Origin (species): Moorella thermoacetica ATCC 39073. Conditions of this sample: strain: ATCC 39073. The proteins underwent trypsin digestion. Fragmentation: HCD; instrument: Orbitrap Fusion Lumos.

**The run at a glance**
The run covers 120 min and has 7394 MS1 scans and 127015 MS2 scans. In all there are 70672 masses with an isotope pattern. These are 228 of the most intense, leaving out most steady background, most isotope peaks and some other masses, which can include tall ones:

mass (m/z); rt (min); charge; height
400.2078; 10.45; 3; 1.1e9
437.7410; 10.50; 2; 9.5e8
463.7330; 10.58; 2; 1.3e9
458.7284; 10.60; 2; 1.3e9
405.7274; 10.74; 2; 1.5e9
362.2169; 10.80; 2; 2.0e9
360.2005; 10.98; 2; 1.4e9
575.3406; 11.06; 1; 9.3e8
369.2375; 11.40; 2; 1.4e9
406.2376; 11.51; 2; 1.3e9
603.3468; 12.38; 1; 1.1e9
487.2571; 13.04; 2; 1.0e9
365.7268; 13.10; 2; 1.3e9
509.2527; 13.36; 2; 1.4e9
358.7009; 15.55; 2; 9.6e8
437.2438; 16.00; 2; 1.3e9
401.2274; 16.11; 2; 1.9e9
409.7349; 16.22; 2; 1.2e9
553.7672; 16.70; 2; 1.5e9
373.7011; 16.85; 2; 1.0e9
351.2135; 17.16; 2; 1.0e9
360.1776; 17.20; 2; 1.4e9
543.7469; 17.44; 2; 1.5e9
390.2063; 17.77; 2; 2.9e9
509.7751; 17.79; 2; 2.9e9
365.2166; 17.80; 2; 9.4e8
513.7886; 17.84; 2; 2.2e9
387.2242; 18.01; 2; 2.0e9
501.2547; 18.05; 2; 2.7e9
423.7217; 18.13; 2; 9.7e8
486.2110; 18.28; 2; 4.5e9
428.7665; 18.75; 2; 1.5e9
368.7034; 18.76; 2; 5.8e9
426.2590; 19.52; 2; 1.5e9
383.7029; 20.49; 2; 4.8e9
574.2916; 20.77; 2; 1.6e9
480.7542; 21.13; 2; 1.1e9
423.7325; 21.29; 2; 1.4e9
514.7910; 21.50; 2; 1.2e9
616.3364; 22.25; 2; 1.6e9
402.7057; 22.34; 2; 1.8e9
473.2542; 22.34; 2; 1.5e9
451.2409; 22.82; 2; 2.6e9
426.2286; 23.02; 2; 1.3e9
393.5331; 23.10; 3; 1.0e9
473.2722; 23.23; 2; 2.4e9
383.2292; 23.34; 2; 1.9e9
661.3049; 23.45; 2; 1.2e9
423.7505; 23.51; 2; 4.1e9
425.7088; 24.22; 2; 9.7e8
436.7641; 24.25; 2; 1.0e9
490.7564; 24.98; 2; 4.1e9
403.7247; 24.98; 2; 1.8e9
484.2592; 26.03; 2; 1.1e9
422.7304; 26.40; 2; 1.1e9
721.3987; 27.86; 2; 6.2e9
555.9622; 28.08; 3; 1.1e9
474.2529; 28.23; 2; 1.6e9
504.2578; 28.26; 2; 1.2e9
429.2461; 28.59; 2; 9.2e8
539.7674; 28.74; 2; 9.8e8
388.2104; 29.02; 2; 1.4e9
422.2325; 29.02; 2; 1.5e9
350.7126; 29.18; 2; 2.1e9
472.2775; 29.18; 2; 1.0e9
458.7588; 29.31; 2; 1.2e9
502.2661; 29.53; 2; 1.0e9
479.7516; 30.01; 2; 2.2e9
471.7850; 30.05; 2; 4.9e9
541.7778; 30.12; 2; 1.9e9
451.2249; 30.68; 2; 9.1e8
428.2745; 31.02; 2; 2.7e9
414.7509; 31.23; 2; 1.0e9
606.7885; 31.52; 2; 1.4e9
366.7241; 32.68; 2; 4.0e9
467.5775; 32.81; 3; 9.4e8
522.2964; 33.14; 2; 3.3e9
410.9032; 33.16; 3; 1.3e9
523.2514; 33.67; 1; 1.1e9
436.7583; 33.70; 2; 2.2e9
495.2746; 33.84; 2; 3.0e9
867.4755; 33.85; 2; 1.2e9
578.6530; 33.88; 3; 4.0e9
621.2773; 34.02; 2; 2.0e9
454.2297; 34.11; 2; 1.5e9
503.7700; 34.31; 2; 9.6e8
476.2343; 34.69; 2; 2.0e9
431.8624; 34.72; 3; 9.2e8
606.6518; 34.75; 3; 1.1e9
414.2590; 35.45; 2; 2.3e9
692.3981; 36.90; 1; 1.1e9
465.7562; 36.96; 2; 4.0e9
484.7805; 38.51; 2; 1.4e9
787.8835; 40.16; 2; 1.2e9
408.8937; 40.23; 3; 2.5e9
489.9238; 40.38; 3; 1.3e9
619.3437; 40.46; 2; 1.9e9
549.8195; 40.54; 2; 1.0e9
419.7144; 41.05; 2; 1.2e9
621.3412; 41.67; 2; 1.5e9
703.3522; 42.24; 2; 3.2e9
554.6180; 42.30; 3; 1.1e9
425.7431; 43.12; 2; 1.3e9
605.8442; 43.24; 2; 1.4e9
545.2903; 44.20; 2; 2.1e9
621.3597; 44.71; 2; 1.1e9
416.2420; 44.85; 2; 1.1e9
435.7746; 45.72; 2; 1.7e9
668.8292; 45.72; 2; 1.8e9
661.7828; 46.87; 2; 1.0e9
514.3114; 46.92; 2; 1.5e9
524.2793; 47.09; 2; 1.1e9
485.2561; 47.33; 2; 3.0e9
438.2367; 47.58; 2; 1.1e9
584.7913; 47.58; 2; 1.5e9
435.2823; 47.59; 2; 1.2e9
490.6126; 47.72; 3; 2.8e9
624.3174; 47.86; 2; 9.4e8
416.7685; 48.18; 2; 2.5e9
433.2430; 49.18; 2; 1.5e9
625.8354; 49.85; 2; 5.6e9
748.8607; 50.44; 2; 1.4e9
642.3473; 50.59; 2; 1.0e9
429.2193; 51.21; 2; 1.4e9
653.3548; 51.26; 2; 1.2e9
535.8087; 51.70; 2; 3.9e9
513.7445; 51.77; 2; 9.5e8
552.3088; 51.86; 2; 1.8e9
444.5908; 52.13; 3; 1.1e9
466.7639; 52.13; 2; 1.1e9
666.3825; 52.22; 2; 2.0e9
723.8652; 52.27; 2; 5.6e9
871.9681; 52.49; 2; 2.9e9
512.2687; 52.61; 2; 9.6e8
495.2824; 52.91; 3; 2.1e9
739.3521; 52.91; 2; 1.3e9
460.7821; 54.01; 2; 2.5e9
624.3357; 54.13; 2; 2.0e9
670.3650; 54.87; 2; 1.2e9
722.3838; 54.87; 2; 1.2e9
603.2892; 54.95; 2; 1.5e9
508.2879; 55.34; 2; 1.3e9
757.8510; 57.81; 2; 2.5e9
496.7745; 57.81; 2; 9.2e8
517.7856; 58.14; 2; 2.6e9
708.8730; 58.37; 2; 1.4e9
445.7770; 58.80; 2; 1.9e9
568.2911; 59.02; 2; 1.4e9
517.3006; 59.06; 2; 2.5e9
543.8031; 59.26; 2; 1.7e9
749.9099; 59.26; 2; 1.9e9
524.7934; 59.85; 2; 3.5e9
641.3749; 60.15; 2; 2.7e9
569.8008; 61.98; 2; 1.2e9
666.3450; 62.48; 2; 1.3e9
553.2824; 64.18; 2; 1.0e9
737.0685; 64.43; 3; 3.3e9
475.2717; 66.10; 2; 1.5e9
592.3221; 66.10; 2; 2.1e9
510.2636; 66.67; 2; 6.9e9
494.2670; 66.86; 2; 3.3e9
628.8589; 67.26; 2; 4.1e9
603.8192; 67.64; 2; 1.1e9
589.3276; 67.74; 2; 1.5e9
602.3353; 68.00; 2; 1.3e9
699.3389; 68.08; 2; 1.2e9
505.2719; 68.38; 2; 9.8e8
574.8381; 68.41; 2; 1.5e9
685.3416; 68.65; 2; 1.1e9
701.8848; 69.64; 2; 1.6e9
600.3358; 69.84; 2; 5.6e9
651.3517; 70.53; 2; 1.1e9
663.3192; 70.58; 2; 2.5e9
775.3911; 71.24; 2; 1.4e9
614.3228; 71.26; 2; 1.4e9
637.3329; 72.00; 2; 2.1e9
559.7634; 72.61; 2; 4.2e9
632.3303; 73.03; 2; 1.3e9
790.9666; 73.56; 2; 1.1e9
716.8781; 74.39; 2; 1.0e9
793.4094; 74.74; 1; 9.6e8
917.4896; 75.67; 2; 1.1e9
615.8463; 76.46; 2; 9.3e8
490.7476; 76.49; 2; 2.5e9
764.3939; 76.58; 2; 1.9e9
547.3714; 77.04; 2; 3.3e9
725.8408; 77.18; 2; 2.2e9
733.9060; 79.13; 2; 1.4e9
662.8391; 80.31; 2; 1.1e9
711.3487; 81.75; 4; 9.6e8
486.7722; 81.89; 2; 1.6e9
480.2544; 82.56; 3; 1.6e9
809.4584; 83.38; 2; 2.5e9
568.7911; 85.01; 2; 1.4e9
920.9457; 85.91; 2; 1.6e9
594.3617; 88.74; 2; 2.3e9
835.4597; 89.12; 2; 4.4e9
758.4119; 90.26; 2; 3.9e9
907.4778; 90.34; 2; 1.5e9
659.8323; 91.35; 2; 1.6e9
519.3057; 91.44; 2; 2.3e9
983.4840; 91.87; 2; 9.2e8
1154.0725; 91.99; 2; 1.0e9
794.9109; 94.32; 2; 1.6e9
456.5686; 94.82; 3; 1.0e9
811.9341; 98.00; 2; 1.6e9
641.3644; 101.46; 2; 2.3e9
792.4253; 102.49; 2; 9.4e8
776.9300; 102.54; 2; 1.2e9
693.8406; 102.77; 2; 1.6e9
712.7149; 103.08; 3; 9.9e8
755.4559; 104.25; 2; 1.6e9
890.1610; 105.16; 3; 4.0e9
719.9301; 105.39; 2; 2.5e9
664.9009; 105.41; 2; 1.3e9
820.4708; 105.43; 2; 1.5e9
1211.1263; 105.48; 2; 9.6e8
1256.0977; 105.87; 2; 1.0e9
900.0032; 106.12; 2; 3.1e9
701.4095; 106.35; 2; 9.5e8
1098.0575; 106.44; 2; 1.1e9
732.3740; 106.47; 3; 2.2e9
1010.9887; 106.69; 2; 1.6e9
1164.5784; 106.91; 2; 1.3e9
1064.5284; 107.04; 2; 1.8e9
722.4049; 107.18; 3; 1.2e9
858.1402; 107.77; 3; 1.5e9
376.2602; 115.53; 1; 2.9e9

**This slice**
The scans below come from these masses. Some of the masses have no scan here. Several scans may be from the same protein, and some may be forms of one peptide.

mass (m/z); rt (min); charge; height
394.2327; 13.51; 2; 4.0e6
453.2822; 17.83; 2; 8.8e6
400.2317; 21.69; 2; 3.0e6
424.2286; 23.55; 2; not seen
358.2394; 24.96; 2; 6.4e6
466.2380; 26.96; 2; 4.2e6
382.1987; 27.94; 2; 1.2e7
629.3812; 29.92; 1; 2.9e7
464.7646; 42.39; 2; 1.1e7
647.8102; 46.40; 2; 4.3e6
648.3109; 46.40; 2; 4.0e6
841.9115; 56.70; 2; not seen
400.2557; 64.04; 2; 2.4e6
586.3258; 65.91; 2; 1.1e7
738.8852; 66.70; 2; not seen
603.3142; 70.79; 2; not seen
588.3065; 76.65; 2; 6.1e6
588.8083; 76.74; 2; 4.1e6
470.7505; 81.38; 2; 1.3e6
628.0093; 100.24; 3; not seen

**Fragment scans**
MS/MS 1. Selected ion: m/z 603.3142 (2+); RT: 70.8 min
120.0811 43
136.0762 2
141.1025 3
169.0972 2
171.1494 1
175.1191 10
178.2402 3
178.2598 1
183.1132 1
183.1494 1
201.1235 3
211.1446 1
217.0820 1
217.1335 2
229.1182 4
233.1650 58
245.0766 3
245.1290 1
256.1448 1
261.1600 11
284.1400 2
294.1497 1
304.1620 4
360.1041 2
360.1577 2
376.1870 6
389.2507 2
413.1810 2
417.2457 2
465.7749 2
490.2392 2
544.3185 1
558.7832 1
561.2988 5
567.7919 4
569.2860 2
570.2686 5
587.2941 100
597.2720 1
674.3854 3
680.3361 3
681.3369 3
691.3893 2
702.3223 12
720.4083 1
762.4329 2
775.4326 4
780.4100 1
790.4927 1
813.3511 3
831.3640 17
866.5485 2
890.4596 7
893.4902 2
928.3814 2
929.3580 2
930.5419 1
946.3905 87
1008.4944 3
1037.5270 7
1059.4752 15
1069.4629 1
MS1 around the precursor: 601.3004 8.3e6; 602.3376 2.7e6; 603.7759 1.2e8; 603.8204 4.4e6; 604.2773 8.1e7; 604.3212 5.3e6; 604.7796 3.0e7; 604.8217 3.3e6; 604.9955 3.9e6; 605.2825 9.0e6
ID: APFDTLGDTLR
Match confidence: near certain, 99%
Source protein: a variant or close relative of Uroporphyrinogen decarboxylase (URO-D) domain-containing protein (Moth_1317, Q2RIV9)
Annotated peaks: Imm-F 120.0811, a(2) 141.1025, b(2) 169.0972, y(1) 175.1191, y(3) 389.2507, b(4)-H2O 413.1810, y(10)-H2O²⁺ 558.7832, y(5) 561.2988, y(10)²⁺ 567.7919, y(6) 674.3854, y(7) 775.4326, y(8) 890.4596, y(9) 1037.5270
Probable co-eluting peptide: FLDEDPWER, 2+, precursor 603.78. Ions: b(2) 261.1600, y(2) 304.1620, b(3) 376.1870, y(3) 490.2392, y(4) 587.2941, y(5) 702.3223, y(6) 831.3640, y(7) 946.3905, y(8) 1059.4752

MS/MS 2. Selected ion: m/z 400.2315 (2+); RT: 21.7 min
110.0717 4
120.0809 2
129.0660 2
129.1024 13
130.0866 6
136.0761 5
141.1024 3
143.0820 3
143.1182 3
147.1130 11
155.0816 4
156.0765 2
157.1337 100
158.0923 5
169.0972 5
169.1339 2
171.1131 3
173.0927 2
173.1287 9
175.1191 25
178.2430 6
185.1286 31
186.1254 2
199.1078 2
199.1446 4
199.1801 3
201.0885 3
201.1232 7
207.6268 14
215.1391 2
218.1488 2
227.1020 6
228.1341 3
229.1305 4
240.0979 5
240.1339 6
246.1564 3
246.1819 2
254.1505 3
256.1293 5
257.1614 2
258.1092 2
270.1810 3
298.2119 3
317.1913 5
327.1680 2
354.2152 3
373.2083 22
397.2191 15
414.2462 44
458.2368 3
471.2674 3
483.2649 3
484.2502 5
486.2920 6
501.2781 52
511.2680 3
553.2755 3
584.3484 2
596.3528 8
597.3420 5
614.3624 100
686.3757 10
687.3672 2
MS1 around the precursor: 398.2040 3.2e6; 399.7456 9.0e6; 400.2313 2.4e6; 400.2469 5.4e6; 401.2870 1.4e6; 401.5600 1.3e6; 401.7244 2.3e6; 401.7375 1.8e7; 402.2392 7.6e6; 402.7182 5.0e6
ID: IAELPEK
Match confidence: near certain, 98%
Source protein: Uroporphyrinogen decarboxylase (URO-D) domain-containing protein (Moth_1317, Q2RIV9)
Annotated peaks: y(1)-H2O 129.1024, y(1)-NH3 130.0866, y(1) 147.1130, a(2) 157.1337, b(2) 185.1286, y(3) 373.2083, y(4) 486.2920, y(6) 686.3757
Probable co-eluting peptide: AILSPAAR, 2+, precursor 399.75. Ions: y(1) 175.1191, y(2) 246.1564, b(3) 298.2119, y(3) 317.1913, y(4) 414.2462, y(5) 501.2781, y(6) 614.3624

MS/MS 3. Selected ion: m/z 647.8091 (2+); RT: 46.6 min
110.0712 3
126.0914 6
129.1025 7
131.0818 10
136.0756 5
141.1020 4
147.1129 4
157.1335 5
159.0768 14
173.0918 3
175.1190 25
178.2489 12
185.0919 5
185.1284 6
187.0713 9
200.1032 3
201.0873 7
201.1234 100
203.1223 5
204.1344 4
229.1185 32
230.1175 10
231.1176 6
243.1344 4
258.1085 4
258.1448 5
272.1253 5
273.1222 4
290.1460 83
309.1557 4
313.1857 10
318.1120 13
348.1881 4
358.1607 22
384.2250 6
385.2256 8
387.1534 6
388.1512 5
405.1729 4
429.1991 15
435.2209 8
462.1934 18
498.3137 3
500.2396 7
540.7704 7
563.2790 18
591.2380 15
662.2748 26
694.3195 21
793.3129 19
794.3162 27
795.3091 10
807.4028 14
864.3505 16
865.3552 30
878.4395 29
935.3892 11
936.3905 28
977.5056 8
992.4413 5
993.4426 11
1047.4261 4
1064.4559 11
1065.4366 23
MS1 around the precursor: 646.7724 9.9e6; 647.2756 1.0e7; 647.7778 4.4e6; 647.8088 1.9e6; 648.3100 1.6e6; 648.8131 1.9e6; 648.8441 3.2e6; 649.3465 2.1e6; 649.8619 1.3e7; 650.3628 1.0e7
ID: GEMVAIMGASGSGK
Match confidence: near certain, 99%
Source protein: ABC transporter related protein (Moth_2354, Q2RG00)
Annotated peaks: y(1)-H2O 129.1025, y(1) 147.1129, a(2) 159.0768, b(2) 187.0713, y(2) 204.1344, b(3) 318.1120, y(4) 348.1881, y(5) 435.2209, y(7) 563.2790, y(8) 694.3195, y(9) 807.4028, y(10) 878.4395, y(11) 977.5056

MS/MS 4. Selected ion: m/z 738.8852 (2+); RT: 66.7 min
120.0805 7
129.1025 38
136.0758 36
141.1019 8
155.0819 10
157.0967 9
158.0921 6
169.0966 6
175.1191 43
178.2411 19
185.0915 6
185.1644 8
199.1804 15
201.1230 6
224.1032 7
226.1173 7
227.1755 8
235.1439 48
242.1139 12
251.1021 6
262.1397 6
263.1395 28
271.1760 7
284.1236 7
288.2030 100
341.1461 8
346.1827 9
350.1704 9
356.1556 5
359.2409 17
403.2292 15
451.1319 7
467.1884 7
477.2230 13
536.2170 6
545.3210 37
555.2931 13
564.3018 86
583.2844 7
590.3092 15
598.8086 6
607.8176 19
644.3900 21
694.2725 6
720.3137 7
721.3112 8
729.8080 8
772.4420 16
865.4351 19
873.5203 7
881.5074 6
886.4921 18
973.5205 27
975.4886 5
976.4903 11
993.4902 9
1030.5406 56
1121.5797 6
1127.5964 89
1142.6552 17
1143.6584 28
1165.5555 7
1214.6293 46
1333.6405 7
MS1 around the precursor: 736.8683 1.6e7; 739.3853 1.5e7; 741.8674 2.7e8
ID: VYSPGSNQVWALR
Match confidence: near certain, 99%
Source protein: ABC transporter related protein (Moth_2354, Q2RG00)
Annotated peaks: Imm-Y 136.0758, internal PG 155.0819, internal SP-CO 157.0967, y(1)-NH3 158.0921, y(1) 175.1191, internal SP 185.0915, internal SPG-H2O 224.1032, a(2) 235.1439, internal SPG 242.1139, internal YS 251.1021, b(2) 263.1395, y(2)-NH3 271.1760, y(2) 288.2030, b(3) 350.1704, internal PGSN 356.1556, y(3) 359.2409, y(4) 545.3210, y(10)-H2O²⁺ 555.2931, y(10)²⁺ 564.3018, internal PGSNQV 583.2844, y(11)-H2O²⁺ 598.8086, y(11)²⁺ 607.8176, y(5) 644.3900, y(6) 772.4420, y(7) 886.4921, y(8) 973.5205, y(9) 1030.5406, y(10) 1127.5964, y(11) 1214.6293

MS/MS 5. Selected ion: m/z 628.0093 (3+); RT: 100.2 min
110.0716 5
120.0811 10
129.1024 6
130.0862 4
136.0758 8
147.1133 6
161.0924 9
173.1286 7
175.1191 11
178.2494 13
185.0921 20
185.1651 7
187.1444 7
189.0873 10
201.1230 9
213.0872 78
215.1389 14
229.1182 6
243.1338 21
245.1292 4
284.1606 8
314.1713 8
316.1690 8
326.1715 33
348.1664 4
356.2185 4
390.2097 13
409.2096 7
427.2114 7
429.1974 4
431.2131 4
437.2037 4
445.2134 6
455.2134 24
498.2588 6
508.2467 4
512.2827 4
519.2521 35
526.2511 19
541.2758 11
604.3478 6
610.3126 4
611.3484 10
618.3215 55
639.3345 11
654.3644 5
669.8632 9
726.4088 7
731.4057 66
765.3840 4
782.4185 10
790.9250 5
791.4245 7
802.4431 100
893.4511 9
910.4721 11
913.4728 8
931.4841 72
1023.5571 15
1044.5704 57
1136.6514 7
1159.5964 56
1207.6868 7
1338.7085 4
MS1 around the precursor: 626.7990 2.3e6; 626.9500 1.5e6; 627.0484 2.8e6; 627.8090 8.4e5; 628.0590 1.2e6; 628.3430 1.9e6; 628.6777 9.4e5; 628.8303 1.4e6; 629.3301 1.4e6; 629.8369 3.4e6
ID: TSIEIMALLQQLHQEK
Match confidence: near certain, 99%
Source protein: ABC transporter related protein (Moth_2354, Q2RG00)
Annotated peaks: Imm-H 110.0716, y(1)-H2O 129.1024, y(1)-NH3 130.0862, y(1) 147.1133, a(2) 161.0924, b(2) 189.0873, b(3)-H2O 284.1606, internal IMA 316.1690, internal IEI 356.2185, b(4) 431.2131, internal EIMA 445.2134, y(8)²⁺ 512.2827, y(4) 541.2758, y(10)²⁺ 604.3478, y(5) 654.3644, y(11)²⁺ 669.8632, y(12)²⁺ 726.4088, b(13)-NH3²⁺ 731.4057, y(6)-NH3 765.3840, y(6) 782.4185, y(13)²⁺ 790.9250, y(13)²⁺ iso1 791.4245, y(7)-NH3 893.4511, y(7) 910.4721, y(8) 1023.5571, y(9) 1136.6514, y(10) 1207.6868, y(11) 1338.7085

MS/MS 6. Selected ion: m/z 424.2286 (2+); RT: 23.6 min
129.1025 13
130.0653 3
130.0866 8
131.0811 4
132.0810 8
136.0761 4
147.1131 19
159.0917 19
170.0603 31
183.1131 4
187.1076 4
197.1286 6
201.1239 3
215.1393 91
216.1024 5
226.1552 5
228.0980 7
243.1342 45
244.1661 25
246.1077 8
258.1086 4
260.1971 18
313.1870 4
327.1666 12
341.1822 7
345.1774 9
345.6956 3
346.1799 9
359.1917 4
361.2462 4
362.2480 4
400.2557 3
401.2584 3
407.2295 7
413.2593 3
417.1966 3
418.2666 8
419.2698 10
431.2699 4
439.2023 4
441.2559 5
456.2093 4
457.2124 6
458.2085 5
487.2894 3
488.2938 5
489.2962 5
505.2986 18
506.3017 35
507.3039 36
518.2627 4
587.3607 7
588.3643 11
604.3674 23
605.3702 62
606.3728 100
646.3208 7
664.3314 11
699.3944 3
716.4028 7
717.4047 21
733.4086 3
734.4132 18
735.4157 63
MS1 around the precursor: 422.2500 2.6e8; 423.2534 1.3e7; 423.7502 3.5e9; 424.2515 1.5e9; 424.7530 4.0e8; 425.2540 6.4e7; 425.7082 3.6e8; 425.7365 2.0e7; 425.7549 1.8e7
ID: ISDTGNIK
Match confidence: toss-up, 50%
Source protein: TNase-like domain-containing protein (Maut_02293, A0AAC9MVJ6, Neomoorella thermoacetica), if the peptide is right
Annotated peaks: y(1)-H2O 129.1025, y(1)-NH3 130.0866, y(1) 147.1131, b(2)-H2O 183.1131, b(2) 201.1239, y(2) 260.1971, b(4) 417.1966, b(5)-H2O 456.2093
Probable co-eluting peptide: LEVSGTIK, 2+, precursor 423.75. Ions: b(2) 243.1342, y(3) 361.2462, y(4) 418.2666, y(5) 505.2986, y(6) 604.3674, y(7) 733.4086

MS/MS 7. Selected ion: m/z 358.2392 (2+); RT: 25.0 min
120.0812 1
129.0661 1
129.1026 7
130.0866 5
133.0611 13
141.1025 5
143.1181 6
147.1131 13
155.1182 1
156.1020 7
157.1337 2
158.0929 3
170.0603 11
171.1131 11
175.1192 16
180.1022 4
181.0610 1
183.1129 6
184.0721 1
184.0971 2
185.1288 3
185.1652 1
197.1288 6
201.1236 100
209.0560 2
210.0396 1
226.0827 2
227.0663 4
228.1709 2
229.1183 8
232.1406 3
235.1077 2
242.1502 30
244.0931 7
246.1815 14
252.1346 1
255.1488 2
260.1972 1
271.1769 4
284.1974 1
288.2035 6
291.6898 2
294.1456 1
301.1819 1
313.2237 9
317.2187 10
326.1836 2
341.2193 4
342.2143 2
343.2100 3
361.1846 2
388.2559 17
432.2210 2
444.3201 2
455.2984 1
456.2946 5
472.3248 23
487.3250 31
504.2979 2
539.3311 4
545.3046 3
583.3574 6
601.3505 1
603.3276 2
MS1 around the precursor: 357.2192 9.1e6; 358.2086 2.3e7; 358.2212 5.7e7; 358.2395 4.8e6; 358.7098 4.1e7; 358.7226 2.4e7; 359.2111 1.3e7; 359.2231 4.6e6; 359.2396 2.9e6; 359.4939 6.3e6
ID: ATVALIK
Match confidence: likely, 70%
Alternative assignments: ITGAIIK (long shot, 20%)
Source protein: Uroporphyrinogen decarboxylase (URO-D) domain-containing protein (Moth_1317, Q2RIV9), if the peptide is right
Annotated peaks, taking the likeliest candidate: y(1)-H2O 129.1026, y(1)-NH3 130.0866, y(1) 147.1131, y(2) 260.1972, y(4) 444.3201

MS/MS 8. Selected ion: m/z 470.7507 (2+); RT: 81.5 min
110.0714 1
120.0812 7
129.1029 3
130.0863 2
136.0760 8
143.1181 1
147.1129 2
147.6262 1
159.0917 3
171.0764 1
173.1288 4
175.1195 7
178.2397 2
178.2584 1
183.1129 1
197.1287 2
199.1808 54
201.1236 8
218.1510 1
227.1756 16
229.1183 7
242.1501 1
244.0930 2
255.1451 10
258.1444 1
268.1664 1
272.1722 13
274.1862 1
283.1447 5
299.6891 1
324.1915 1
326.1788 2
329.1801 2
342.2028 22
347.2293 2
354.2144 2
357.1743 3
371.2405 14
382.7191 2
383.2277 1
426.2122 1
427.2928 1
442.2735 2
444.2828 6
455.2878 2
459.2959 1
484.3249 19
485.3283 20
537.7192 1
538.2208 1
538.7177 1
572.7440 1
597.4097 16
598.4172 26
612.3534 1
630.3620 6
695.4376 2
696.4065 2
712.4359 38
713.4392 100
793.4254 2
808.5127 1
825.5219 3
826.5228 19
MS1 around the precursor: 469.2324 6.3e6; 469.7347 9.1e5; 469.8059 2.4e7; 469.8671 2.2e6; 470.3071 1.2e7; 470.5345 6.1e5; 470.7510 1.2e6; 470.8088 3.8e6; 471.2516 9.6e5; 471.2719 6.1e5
ID: FYWPSLK
Match confidence: very likely, 90%
Source protein: a variant or close relative of Uroporphyrinogen decarboxylase (URO-D) domain-containing protein (Moth_1317, Q2RIV9)
Annotated peaks: Imm-F 120.0812, y(1)-H2O 129.1029, y(1)-NH3 130.0863, Imm-Y 136.0760, y(1) 147.1129, Imm-W 159.0917, a(2) 283.1447, y(3) 347.2293, y(4) 444.2828, y(5)-H2O 612.3534, y(5) 630.3620, y(6) 793.4254
Probable co-eluting peptide: LLDLLVPR, 2+, precursor 469.81. Ions: y(1) 175.1195, b(2) 227.1756, y(2) 272.1722, b(3) 342.2028, y(3) 371.2405, b(4) 455.2878, y(4) 484.3249, y(5) 597.4097, y(6) 712.4359, y(7) 825.5219

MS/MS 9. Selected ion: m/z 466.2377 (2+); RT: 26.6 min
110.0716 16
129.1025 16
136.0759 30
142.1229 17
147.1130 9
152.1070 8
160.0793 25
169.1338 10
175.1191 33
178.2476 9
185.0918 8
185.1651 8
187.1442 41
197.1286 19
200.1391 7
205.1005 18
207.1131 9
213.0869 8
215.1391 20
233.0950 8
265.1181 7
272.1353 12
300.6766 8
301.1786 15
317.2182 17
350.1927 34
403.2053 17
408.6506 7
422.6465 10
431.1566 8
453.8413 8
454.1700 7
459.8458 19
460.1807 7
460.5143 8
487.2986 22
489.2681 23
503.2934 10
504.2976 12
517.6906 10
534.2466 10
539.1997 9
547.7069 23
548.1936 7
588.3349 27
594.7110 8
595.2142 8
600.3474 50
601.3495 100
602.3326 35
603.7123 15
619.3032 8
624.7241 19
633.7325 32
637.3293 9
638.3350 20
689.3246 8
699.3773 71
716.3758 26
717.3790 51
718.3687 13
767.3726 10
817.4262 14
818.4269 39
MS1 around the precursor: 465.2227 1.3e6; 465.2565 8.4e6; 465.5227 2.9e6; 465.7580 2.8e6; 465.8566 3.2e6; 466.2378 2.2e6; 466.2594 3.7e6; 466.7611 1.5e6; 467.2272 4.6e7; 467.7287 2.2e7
ID: MTPDQLAR
Match confidence: near certain, 98%
Source protein: ABC transporter related protein (Moth_2354, Q2RG00)
Annotated peaks: y(1) 175.1191, a(2) 205.1005, b(2) 233.0950, y(6)²⁺ 350.1927, y(4) 487.2986, y(6) 699.3773

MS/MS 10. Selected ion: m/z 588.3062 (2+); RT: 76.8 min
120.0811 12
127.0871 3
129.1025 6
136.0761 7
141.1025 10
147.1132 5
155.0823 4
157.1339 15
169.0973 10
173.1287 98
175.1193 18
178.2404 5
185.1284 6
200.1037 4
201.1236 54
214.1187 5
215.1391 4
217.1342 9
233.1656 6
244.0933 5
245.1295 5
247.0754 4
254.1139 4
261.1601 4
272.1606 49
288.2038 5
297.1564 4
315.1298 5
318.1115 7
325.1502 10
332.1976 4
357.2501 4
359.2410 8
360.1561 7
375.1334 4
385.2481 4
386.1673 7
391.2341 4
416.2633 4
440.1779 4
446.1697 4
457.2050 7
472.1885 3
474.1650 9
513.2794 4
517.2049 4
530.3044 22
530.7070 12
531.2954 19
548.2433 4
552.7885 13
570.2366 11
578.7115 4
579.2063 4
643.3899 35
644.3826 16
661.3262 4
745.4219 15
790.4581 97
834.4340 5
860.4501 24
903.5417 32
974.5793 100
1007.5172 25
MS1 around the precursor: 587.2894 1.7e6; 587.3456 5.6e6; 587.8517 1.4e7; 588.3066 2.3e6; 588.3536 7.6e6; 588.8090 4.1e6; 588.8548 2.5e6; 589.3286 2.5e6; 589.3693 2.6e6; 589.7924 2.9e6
ID: APFDTLGDALR
Match confidence: near certain, 99%
Source protein: Uroporphyrinogen decarboxylase (URO-D) domain-containing protein (Moth_1317, Q2RIV9)
Annotated peaks: Imm-F 120.0811, a(2) 141.1025, b(2) 169.0973, y(1) 175.1193, y(2) 288.2038, y(3) 359.2410, y(5)-H2O 513.2794, y(5) 531.2954, y(10)²⁺ 552.7885, y(7) 745.4219, y(8) 860.4501, y(9) 1007.5172
Probable co-eluting peptide: TVAIFINQLR, 2+, precursor 587.85. Ions: b(2) 201.1236, b(3) 272.1606, b(4) 385.2481, y(3) 416.2633, y(4) 530.3044, y(5) 643.3899, y(6) 790.4581, y(7) 903.5417, y(8) 974.5793

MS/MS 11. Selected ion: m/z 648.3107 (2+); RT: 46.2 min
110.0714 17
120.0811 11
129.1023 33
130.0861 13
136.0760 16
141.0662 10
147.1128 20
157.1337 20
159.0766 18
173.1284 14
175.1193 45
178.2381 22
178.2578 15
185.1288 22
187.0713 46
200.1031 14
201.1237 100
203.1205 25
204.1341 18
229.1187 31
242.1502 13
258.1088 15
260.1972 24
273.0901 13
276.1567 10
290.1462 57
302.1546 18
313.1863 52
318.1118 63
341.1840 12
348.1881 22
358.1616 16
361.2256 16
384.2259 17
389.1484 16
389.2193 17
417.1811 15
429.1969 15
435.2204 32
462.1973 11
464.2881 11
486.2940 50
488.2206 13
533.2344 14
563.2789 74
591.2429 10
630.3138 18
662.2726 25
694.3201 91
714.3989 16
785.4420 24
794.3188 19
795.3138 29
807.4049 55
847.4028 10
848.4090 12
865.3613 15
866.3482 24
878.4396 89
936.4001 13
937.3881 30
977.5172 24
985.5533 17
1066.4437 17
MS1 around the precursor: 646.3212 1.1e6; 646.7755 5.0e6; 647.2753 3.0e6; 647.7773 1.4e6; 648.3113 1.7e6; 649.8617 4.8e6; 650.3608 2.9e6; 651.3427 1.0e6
ID: GEMVAIMGASGSGK via the M+1 peak
Match confidence: near certain, 99%
Source protein: ABC transporter related protein (Moth_2354, Q2RG00)
Annotated peaks: y(1)-H2O 129.1023, y(1)-NH3 130.0861, y(1) 147.1128, a(2) 159.0766, b(2) 187.0713, y(2) 204.1341, internal MVA 302.1546, b(3) 318.1118, y(4) 348.1881, b(4) 417.1811, y(5) 435.2204, b(5) 488.2206, y(7) 563.2789, y(8) 694.3201, y(9) 807.4049, y(10) 878.4396, y(11) 977.5172

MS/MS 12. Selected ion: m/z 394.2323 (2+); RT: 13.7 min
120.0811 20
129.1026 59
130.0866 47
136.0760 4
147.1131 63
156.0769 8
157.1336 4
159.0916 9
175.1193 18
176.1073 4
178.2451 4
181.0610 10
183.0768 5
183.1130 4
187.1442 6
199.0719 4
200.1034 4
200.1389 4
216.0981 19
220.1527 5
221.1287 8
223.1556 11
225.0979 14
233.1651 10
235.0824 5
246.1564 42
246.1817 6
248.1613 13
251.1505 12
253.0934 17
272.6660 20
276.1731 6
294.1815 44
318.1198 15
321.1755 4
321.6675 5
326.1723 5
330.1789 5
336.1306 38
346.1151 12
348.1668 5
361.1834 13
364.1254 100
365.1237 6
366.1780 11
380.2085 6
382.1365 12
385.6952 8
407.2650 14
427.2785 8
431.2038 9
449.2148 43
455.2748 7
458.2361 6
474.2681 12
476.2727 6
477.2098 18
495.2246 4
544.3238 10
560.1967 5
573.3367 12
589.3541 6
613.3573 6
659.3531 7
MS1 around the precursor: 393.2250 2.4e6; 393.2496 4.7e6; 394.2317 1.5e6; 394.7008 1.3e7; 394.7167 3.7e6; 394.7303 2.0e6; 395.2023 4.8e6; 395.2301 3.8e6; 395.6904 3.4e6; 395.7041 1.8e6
ID: KAGGPMVK
Match confidence: very likely, 90%
Source protein: TNase-like domain-containing protein (Maut_02293, A0AAC9MVJ6, Neomoorella thermoacetica)
Annotated peaks: y(1)-H2O 129.1026, y(1)-NH3 130.0866, y(1) 147.1131, b(2)-NH3 183.1130, b(2) 200.1389, y(2) 246.1817, b(7)²⁺ 321.1755, y(7)-NH3²⁺ 321.6675, y(7)²⁺ 330.1789, y(4) 474.2681, y(7) 659.3531

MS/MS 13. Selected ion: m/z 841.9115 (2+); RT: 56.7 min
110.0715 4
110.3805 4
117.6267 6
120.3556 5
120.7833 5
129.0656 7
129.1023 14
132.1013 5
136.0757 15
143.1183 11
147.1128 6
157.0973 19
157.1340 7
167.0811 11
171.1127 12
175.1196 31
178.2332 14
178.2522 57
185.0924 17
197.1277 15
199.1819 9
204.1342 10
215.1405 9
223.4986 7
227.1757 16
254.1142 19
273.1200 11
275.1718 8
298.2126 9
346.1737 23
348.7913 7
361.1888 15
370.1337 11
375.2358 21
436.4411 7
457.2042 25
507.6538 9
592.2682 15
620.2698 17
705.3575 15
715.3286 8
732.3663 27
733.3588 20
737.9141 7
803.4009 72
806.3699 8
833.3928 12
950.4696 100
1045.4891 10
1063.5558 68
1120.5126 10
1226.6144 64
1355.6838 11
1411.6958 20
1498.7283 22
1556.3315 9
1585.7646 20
ID: PSSGQYLFANQDVTR
Match confidence: near certain, 99%
Source protein: ABC transporter related protein (Moth_2354, Q2RG00)
Annotated peaks: Imm-Y 136.0757, a(2) 157.0973, b(2)-H2O 167.0811, y(1) 175.1196, b(2) 185.0924, b(3)-H2O 254.1142, internal SGQ 273.1200, y(3) 375.2358, b(5) 457.2042, b(6) 620.2698, a(7) 705.3575, y(6) 732.3663, b(7) 733.3588, y(7) 803.4009, prec-NH3²⁺ 833.3928, y(8) 950.4696, y(9) 1063.5558, y(10) 1226.6144, y(12) 1411.6958, y(13) 1498.7283, y(14) 1585.7646

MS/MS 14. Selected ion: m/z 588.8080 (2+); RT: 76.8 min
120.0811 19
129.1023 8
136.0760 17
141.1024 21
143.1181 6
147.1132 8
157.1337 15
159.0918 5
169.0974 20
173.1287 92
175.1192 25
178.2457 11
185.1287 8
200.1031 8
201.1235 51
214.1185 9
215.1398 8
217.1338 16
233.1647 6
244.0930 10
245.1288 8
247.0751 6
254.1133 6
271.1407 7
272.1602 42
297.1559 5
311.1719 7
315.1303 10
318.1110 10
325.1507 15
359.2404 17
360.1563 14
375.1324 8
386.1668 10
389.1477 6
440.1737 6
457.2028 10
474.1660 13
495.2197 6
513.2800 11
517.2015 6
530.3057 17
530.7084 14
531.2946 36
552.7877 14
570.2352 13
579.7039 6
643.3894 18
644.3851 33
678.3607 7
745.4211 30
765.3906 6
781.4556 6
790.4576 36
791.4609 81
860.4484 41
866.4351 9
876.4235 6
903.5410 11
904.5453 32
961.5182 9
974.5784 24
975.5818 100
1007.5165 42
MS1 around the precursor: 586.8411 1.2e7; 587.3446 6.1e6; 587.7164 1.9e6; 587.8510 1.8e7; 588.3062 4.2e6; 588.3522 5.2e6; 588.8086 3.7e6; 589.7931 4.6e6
ID: APFDTLGDALR via the M+1 peak
Match confidence: near certain, 99%
Source protein: Uroporphyrinogen decarboxylase (URO-D) domain-containing protein (Moth_1317, Q2RIV9)
Annotated peaks: Imm-F 120.0811, a(2) 141.1024, b(2) 169.0974, y(1) 175.1192, internal GDA 244.0930, internal TLG 272.1602, y(3) 359.2404, internal PFD 360.1563, y(5)-H2O 513.2800, y(5) 531.2946, y(10)²⁺ 552.7877, y(7) 745.4211, y(8) 860.4484, y(9) 1007.5165

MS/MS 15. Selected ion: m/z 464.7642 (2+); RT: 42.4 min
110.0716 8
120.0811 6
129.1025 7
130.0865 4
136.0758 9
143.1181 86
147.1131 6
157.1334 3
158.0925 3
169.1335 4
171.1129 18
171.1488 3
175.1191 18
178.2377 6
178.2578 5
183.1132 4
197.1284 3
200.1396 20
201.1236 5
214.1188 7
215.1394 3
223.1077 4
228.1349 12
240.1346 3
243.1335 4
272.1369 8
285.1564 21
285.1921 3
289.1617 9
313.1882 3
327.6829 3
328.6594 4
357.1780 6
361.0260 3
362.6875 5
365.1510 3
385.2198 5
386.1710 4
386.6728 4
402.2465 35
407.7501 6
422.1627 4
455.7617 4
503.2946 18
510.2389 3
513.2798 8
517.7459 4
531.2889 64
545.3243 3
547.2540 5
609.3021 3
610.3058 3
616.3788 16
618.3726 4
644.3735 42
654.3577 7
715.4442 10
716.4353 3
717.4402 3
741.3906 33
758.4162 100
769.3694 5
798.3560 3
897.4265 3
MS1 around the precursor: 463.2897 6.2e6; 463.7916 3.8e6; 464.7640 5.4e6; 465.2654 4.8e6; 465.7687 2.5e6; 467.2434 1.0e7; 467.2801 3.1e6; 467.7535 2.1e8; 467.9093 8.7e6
ID: GINLEINR
Match confidence: near certain, 99%
Source protein: ABC transporter related protein (Moth_2354, Q2RG00)
Annotated peaks: a(2) 143.1181, y(1)-NH3 158.0925, b(2) 171.1129, y(1) 175.1191, internal IN-CO 200.1396, internal LE-CO 215.1394, internal IN 228.1349, internal LE 243.1335, y(2)-NH3 272.1369, b(3) 285.1564, y(2) 289.1617, internal NLE 357.1780, y(3)-NH3 385.2198, y(3) 402.2465, prec-H2O²⁺ 455.7617, y(4)-H2O 513.2798, y(4) 531.2889, y(5) 644.3735, y(6)-NH3 741.3906, y(6) 758.4162

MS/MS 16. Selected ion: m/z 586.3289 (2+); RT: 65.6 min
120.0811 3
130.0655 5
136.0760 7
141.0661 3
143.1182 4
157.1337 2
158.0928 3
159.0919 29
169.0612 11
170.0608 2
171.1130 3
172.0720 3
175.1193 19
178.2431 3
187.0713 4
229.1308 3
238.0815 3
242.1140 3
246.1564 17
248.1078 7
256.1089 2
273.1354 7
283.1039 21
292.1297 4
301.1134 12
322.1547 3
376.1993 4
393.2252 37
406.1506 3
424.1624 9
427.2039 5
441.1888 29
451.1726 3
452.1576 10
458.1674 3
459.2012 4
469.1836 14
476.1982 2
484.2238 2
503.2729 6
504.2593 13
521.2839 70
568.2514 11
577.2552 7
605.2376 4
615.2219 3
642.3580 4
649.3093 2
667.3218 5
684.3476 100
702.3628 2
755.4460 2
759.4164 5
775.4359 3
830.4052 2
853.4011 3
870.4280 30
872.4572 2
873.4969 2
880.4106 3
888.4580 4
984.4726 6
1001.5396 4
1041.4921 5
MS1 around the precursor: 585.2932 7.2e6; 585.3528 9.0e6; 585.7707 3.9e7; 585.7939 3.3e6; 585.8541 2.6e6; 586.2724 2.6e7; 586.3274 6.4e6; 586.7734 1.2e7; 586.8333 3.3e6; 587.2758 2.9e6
ID: AVIEGLWAQGK
Match confidence: toss-up, 60%
Source protein: Uroporphyrinogen decarboxylase (URO-D) domain-containing protein (Moth_1317, Q2RIV9), if the peptide is right
Annotated peaks: a(2) 143.1182, Imm-W 159.0919, b(2) 171.1130, y(7) 759.4164, y(8) 888.4580, y(9) 1001.5396
Probable co-eluting peptide: EGNWYQFAR, 2+, precursor 585.77. Ions: y(1) 175.1193, b(2) 187.0713, y(2) 246.1564, b(3) 301.1134, y(3) 393.2252, y(4) 521.2839, y(5) 684.3476, y(6) 870.4280, y(7) 984.4726, y(8) 1041.4921

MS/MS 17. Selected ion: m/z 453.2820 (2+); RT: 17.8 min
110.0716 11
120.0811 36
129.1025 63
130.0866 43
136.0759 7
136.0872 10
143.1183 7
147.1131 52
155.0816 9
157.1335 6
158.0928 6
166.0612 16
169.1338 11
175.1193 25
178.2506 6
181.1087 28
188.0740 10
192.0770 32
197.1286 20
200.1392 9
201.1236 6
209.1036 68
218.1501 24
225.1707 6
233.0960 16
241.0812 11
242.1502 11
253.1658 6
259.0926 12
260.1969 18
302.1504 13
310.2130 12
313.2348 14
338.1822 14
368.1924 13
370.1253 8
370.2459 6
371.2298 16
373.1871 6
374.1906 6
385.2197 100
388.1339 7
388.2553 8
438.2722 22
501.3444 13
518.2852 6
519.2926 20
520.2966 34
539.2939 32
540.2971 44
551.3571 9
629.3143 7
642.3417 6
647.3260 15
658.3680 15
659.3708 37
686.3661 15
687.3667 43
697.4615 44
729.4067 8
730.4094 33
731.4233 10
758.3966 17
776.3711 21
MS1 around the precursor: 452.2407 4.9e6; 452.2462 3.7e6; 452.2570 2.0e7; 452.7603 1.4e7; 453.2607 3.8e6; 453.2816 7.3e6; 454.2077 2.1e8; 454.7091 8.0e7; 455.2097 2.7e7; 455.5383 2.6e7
ID: AHPVIQLK
Match confidence: near certain, 99%
Source protein: ABC transporter related protein (Moth_2354, Q2RG00)
Annotated peaks: Imm-H 110.0716, y(1)-H2O 129.1025, y(1)-NH3 130.0866, y(1) 147.1131, a(2) 181.1087, b(2) 209.1036, y(2) 260.1969, internal PVI 310.2130, y(3)-H2O 370.2459, y(3)-NH3 371.2298, y(3) 388.2553, internal PVIQ 438.2722, y(4) 501.3444, internal PVIQL 551.3571, y(6) 697.4615
Probable co-eluting peptide: RLDPGFAK, 2+, precursor 452.26. Ions: y(2) 218.1501, b(3) 385.2197, y(5) 519.2926, b(5) 539.2939, b(6) 686.3661

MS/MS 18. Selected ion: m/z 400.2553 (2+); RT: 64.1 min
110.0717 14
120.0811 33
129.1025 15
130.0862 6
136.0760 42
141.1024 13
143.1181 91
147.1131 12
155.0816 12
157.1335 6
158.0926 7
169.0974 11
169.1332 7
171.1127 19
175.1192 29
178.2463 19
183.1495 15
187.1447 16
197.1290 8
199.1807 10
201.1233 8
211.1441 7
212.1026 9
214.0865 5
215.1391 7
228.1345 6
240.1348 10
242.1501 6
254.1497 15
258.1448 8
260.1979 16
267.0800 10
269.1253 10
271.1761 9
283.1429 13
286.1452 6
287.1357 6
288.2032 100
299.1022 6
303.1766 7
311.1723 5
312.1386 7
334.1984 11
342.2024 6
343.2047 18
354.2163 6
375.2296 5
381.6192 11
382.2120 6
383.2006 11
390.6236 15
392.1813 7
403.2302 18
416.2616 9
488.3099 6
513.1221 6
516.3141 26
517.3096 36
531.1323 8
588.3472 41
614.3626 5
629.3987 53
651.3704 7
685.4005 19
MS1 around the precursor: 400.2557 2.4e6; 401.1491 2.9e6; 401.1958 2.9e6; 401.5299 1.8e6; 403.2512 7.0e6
ID: GILLDLR
Match confidence: toss-up, 45%
Alternative assignments: GILLDIR (toss-up, 45%)
Source protein: Uroporphyrinogen decarboxylase (URO-D) domain-containing protein (Moth_1317, Q2RIV9)
Annotated peaks, taking the likeliest candidate: a(2) 143.1181, y(1)-NH3 158.0926, b(2) 171.1127, y(1) 175.1192, y(2)-NH3 271.1761, y(2) 288.2032, internal LLD 342.2024, y(3) 403.2302, y(4) 516.3141, y(5) 629.3987

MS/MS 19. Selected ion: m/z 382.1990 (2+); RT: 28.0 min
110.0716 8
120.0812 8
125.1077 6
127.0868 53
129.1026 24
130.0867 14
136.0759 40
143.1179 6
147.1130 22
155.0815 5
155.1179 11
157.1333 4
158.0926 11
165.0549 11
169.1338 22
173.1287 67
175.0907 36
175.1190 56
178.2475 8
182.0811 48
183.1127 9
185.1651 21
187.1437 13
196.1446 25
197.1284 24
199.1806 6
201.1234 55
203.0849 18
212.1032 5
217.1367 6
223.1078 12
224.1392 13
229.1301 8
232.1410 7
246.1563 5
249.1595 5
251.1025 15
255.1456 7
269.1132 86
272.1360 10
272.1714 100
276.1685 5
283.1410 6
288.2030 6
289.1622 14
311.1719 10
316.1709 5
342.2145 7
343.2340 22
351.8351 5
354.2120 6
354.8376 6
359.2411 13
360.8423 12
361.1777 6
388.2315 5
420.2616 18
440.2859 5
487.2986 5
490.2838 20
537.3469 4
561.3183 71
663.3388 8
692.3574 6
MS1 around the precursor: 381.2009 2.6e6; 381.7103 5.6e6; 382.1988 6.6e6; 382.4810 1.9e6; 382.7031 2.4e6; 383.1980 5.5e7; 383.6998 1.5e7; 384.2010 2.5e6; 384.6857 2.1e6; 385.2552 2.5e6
ID: AMAMLAR
Match confidence: very likely, 90%
Source protein: ABC transporter related protein (Moth_2354, Q2RG00)
Annotated peaks: y(1)-NH3 158.0926, a(2) 175.0907, y(1) 175.1190, b(2) 203.0849, y(2)-NH3 229.1301, y(2) 246.1563, internal AML 316.1709, y(3)-NH3 342.2145, y(3) 359.2411, y(4) 490.2838, y(5) 561.3183, y(6) 692.3574

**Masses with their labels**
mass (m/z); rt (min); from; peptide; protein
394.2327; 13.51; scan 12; KAGGPMVK; TNase-like domain-containing protein (A0AAC9MVJ6)
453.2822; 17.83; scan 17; AHPVIQLK; ABC transporter related protein (Q2RG00)
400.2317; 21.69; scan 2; IAELPEK; Uroporphyrinogen decarboxylase (URO-D) domain-containing protein (Q2RIV9)
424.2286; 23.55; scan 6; ISDTGNIK (uncertain); TNase-like domain-containing protein (A0AAC9MVJ6), if the peptide is right
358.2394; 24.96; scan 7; ATVALIK (uncertain); Uroporphyrinogen decarboxylase (URO-D) domain-containing protein (Q2RIV9), if the peptide is right
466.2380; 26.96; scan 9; MTPDQLAR; ABC transporter related protein (Q2RG00)
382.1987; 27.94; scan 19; AMAMLAR; ABC transporter related protein (Q2RG00)
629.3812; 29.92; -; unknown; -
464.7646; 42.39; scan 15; GINLEINR; ABC transporter related protein (Q2RG00)
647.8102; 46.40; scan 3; GEMVAIMGASGSGK; ABC transporter related protein (Q2RG00)
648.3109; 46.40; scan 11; GEMVAIMGASGSGK via the M+1 peak; ABC transporter related protein (Q2RG00)
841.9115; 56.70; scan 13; PSSGQYLFANQDVTR; ABC transporter related protein (Q2RG00)
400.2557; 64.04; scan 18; GILLDLR (I or L uncertain); Uroporphyrinogen decarboxylase (URO-D) domain-containing protein (Q2RIV9)
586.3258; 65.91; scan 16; AVIEGLWAQGK (uncertain); Uroporphyrinogen decarboxylase (URO-D) domain-containing protein (Q2RIV9), if the peptide is right
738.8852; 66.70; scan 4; VYSPGSNQVWALR; ABC transporter related protein (Q2RG00)
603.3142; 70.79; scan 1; APFDTLGDTLR; a variant or close relative of Uroporphyrinogen decarboxylase (URO-D) domain-containing protein (Q2RIV9)
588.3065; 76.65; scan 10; APFDTLGDALR; Uroporphyrinogen decarboxylase (URO-D) domain-containing protein (Q2RIV9)
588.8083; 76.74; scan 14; APFDTLGDALR via the M+1 peak; Uroporphyrinogen decarboxylase (URO-D) domain-containing protein (Q2RIV9)
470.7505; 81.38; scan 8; FYWPSLK; a variant or close relative of Uroporphyrinogen decarboxylase (URO-D) domain-containing protein (Q2RIV9)
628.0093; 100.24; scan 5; TSIEIMALLQQLHQEK; ABC transporter related protein (Q2RG00)

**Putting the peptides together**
- Scans 1, 2, 8, 10, 14 and 18: 5 peptides of Uroporphyrinogen decarboxylase (URO-D) domain-containing protein (Moth_1317, Q2RIV9) or of its close relatives. Scans 7 and 16 may belong here too.
- Scans 3, 4, 5, 9, 11, 13, 15, 17 and 19: 8 peptides of ABC transporter related protein (Moth_2354, Q2RG00). These scans cover residues 2-9, 14-48, 61-83, 126-132 and 180-195 of its 247 residues.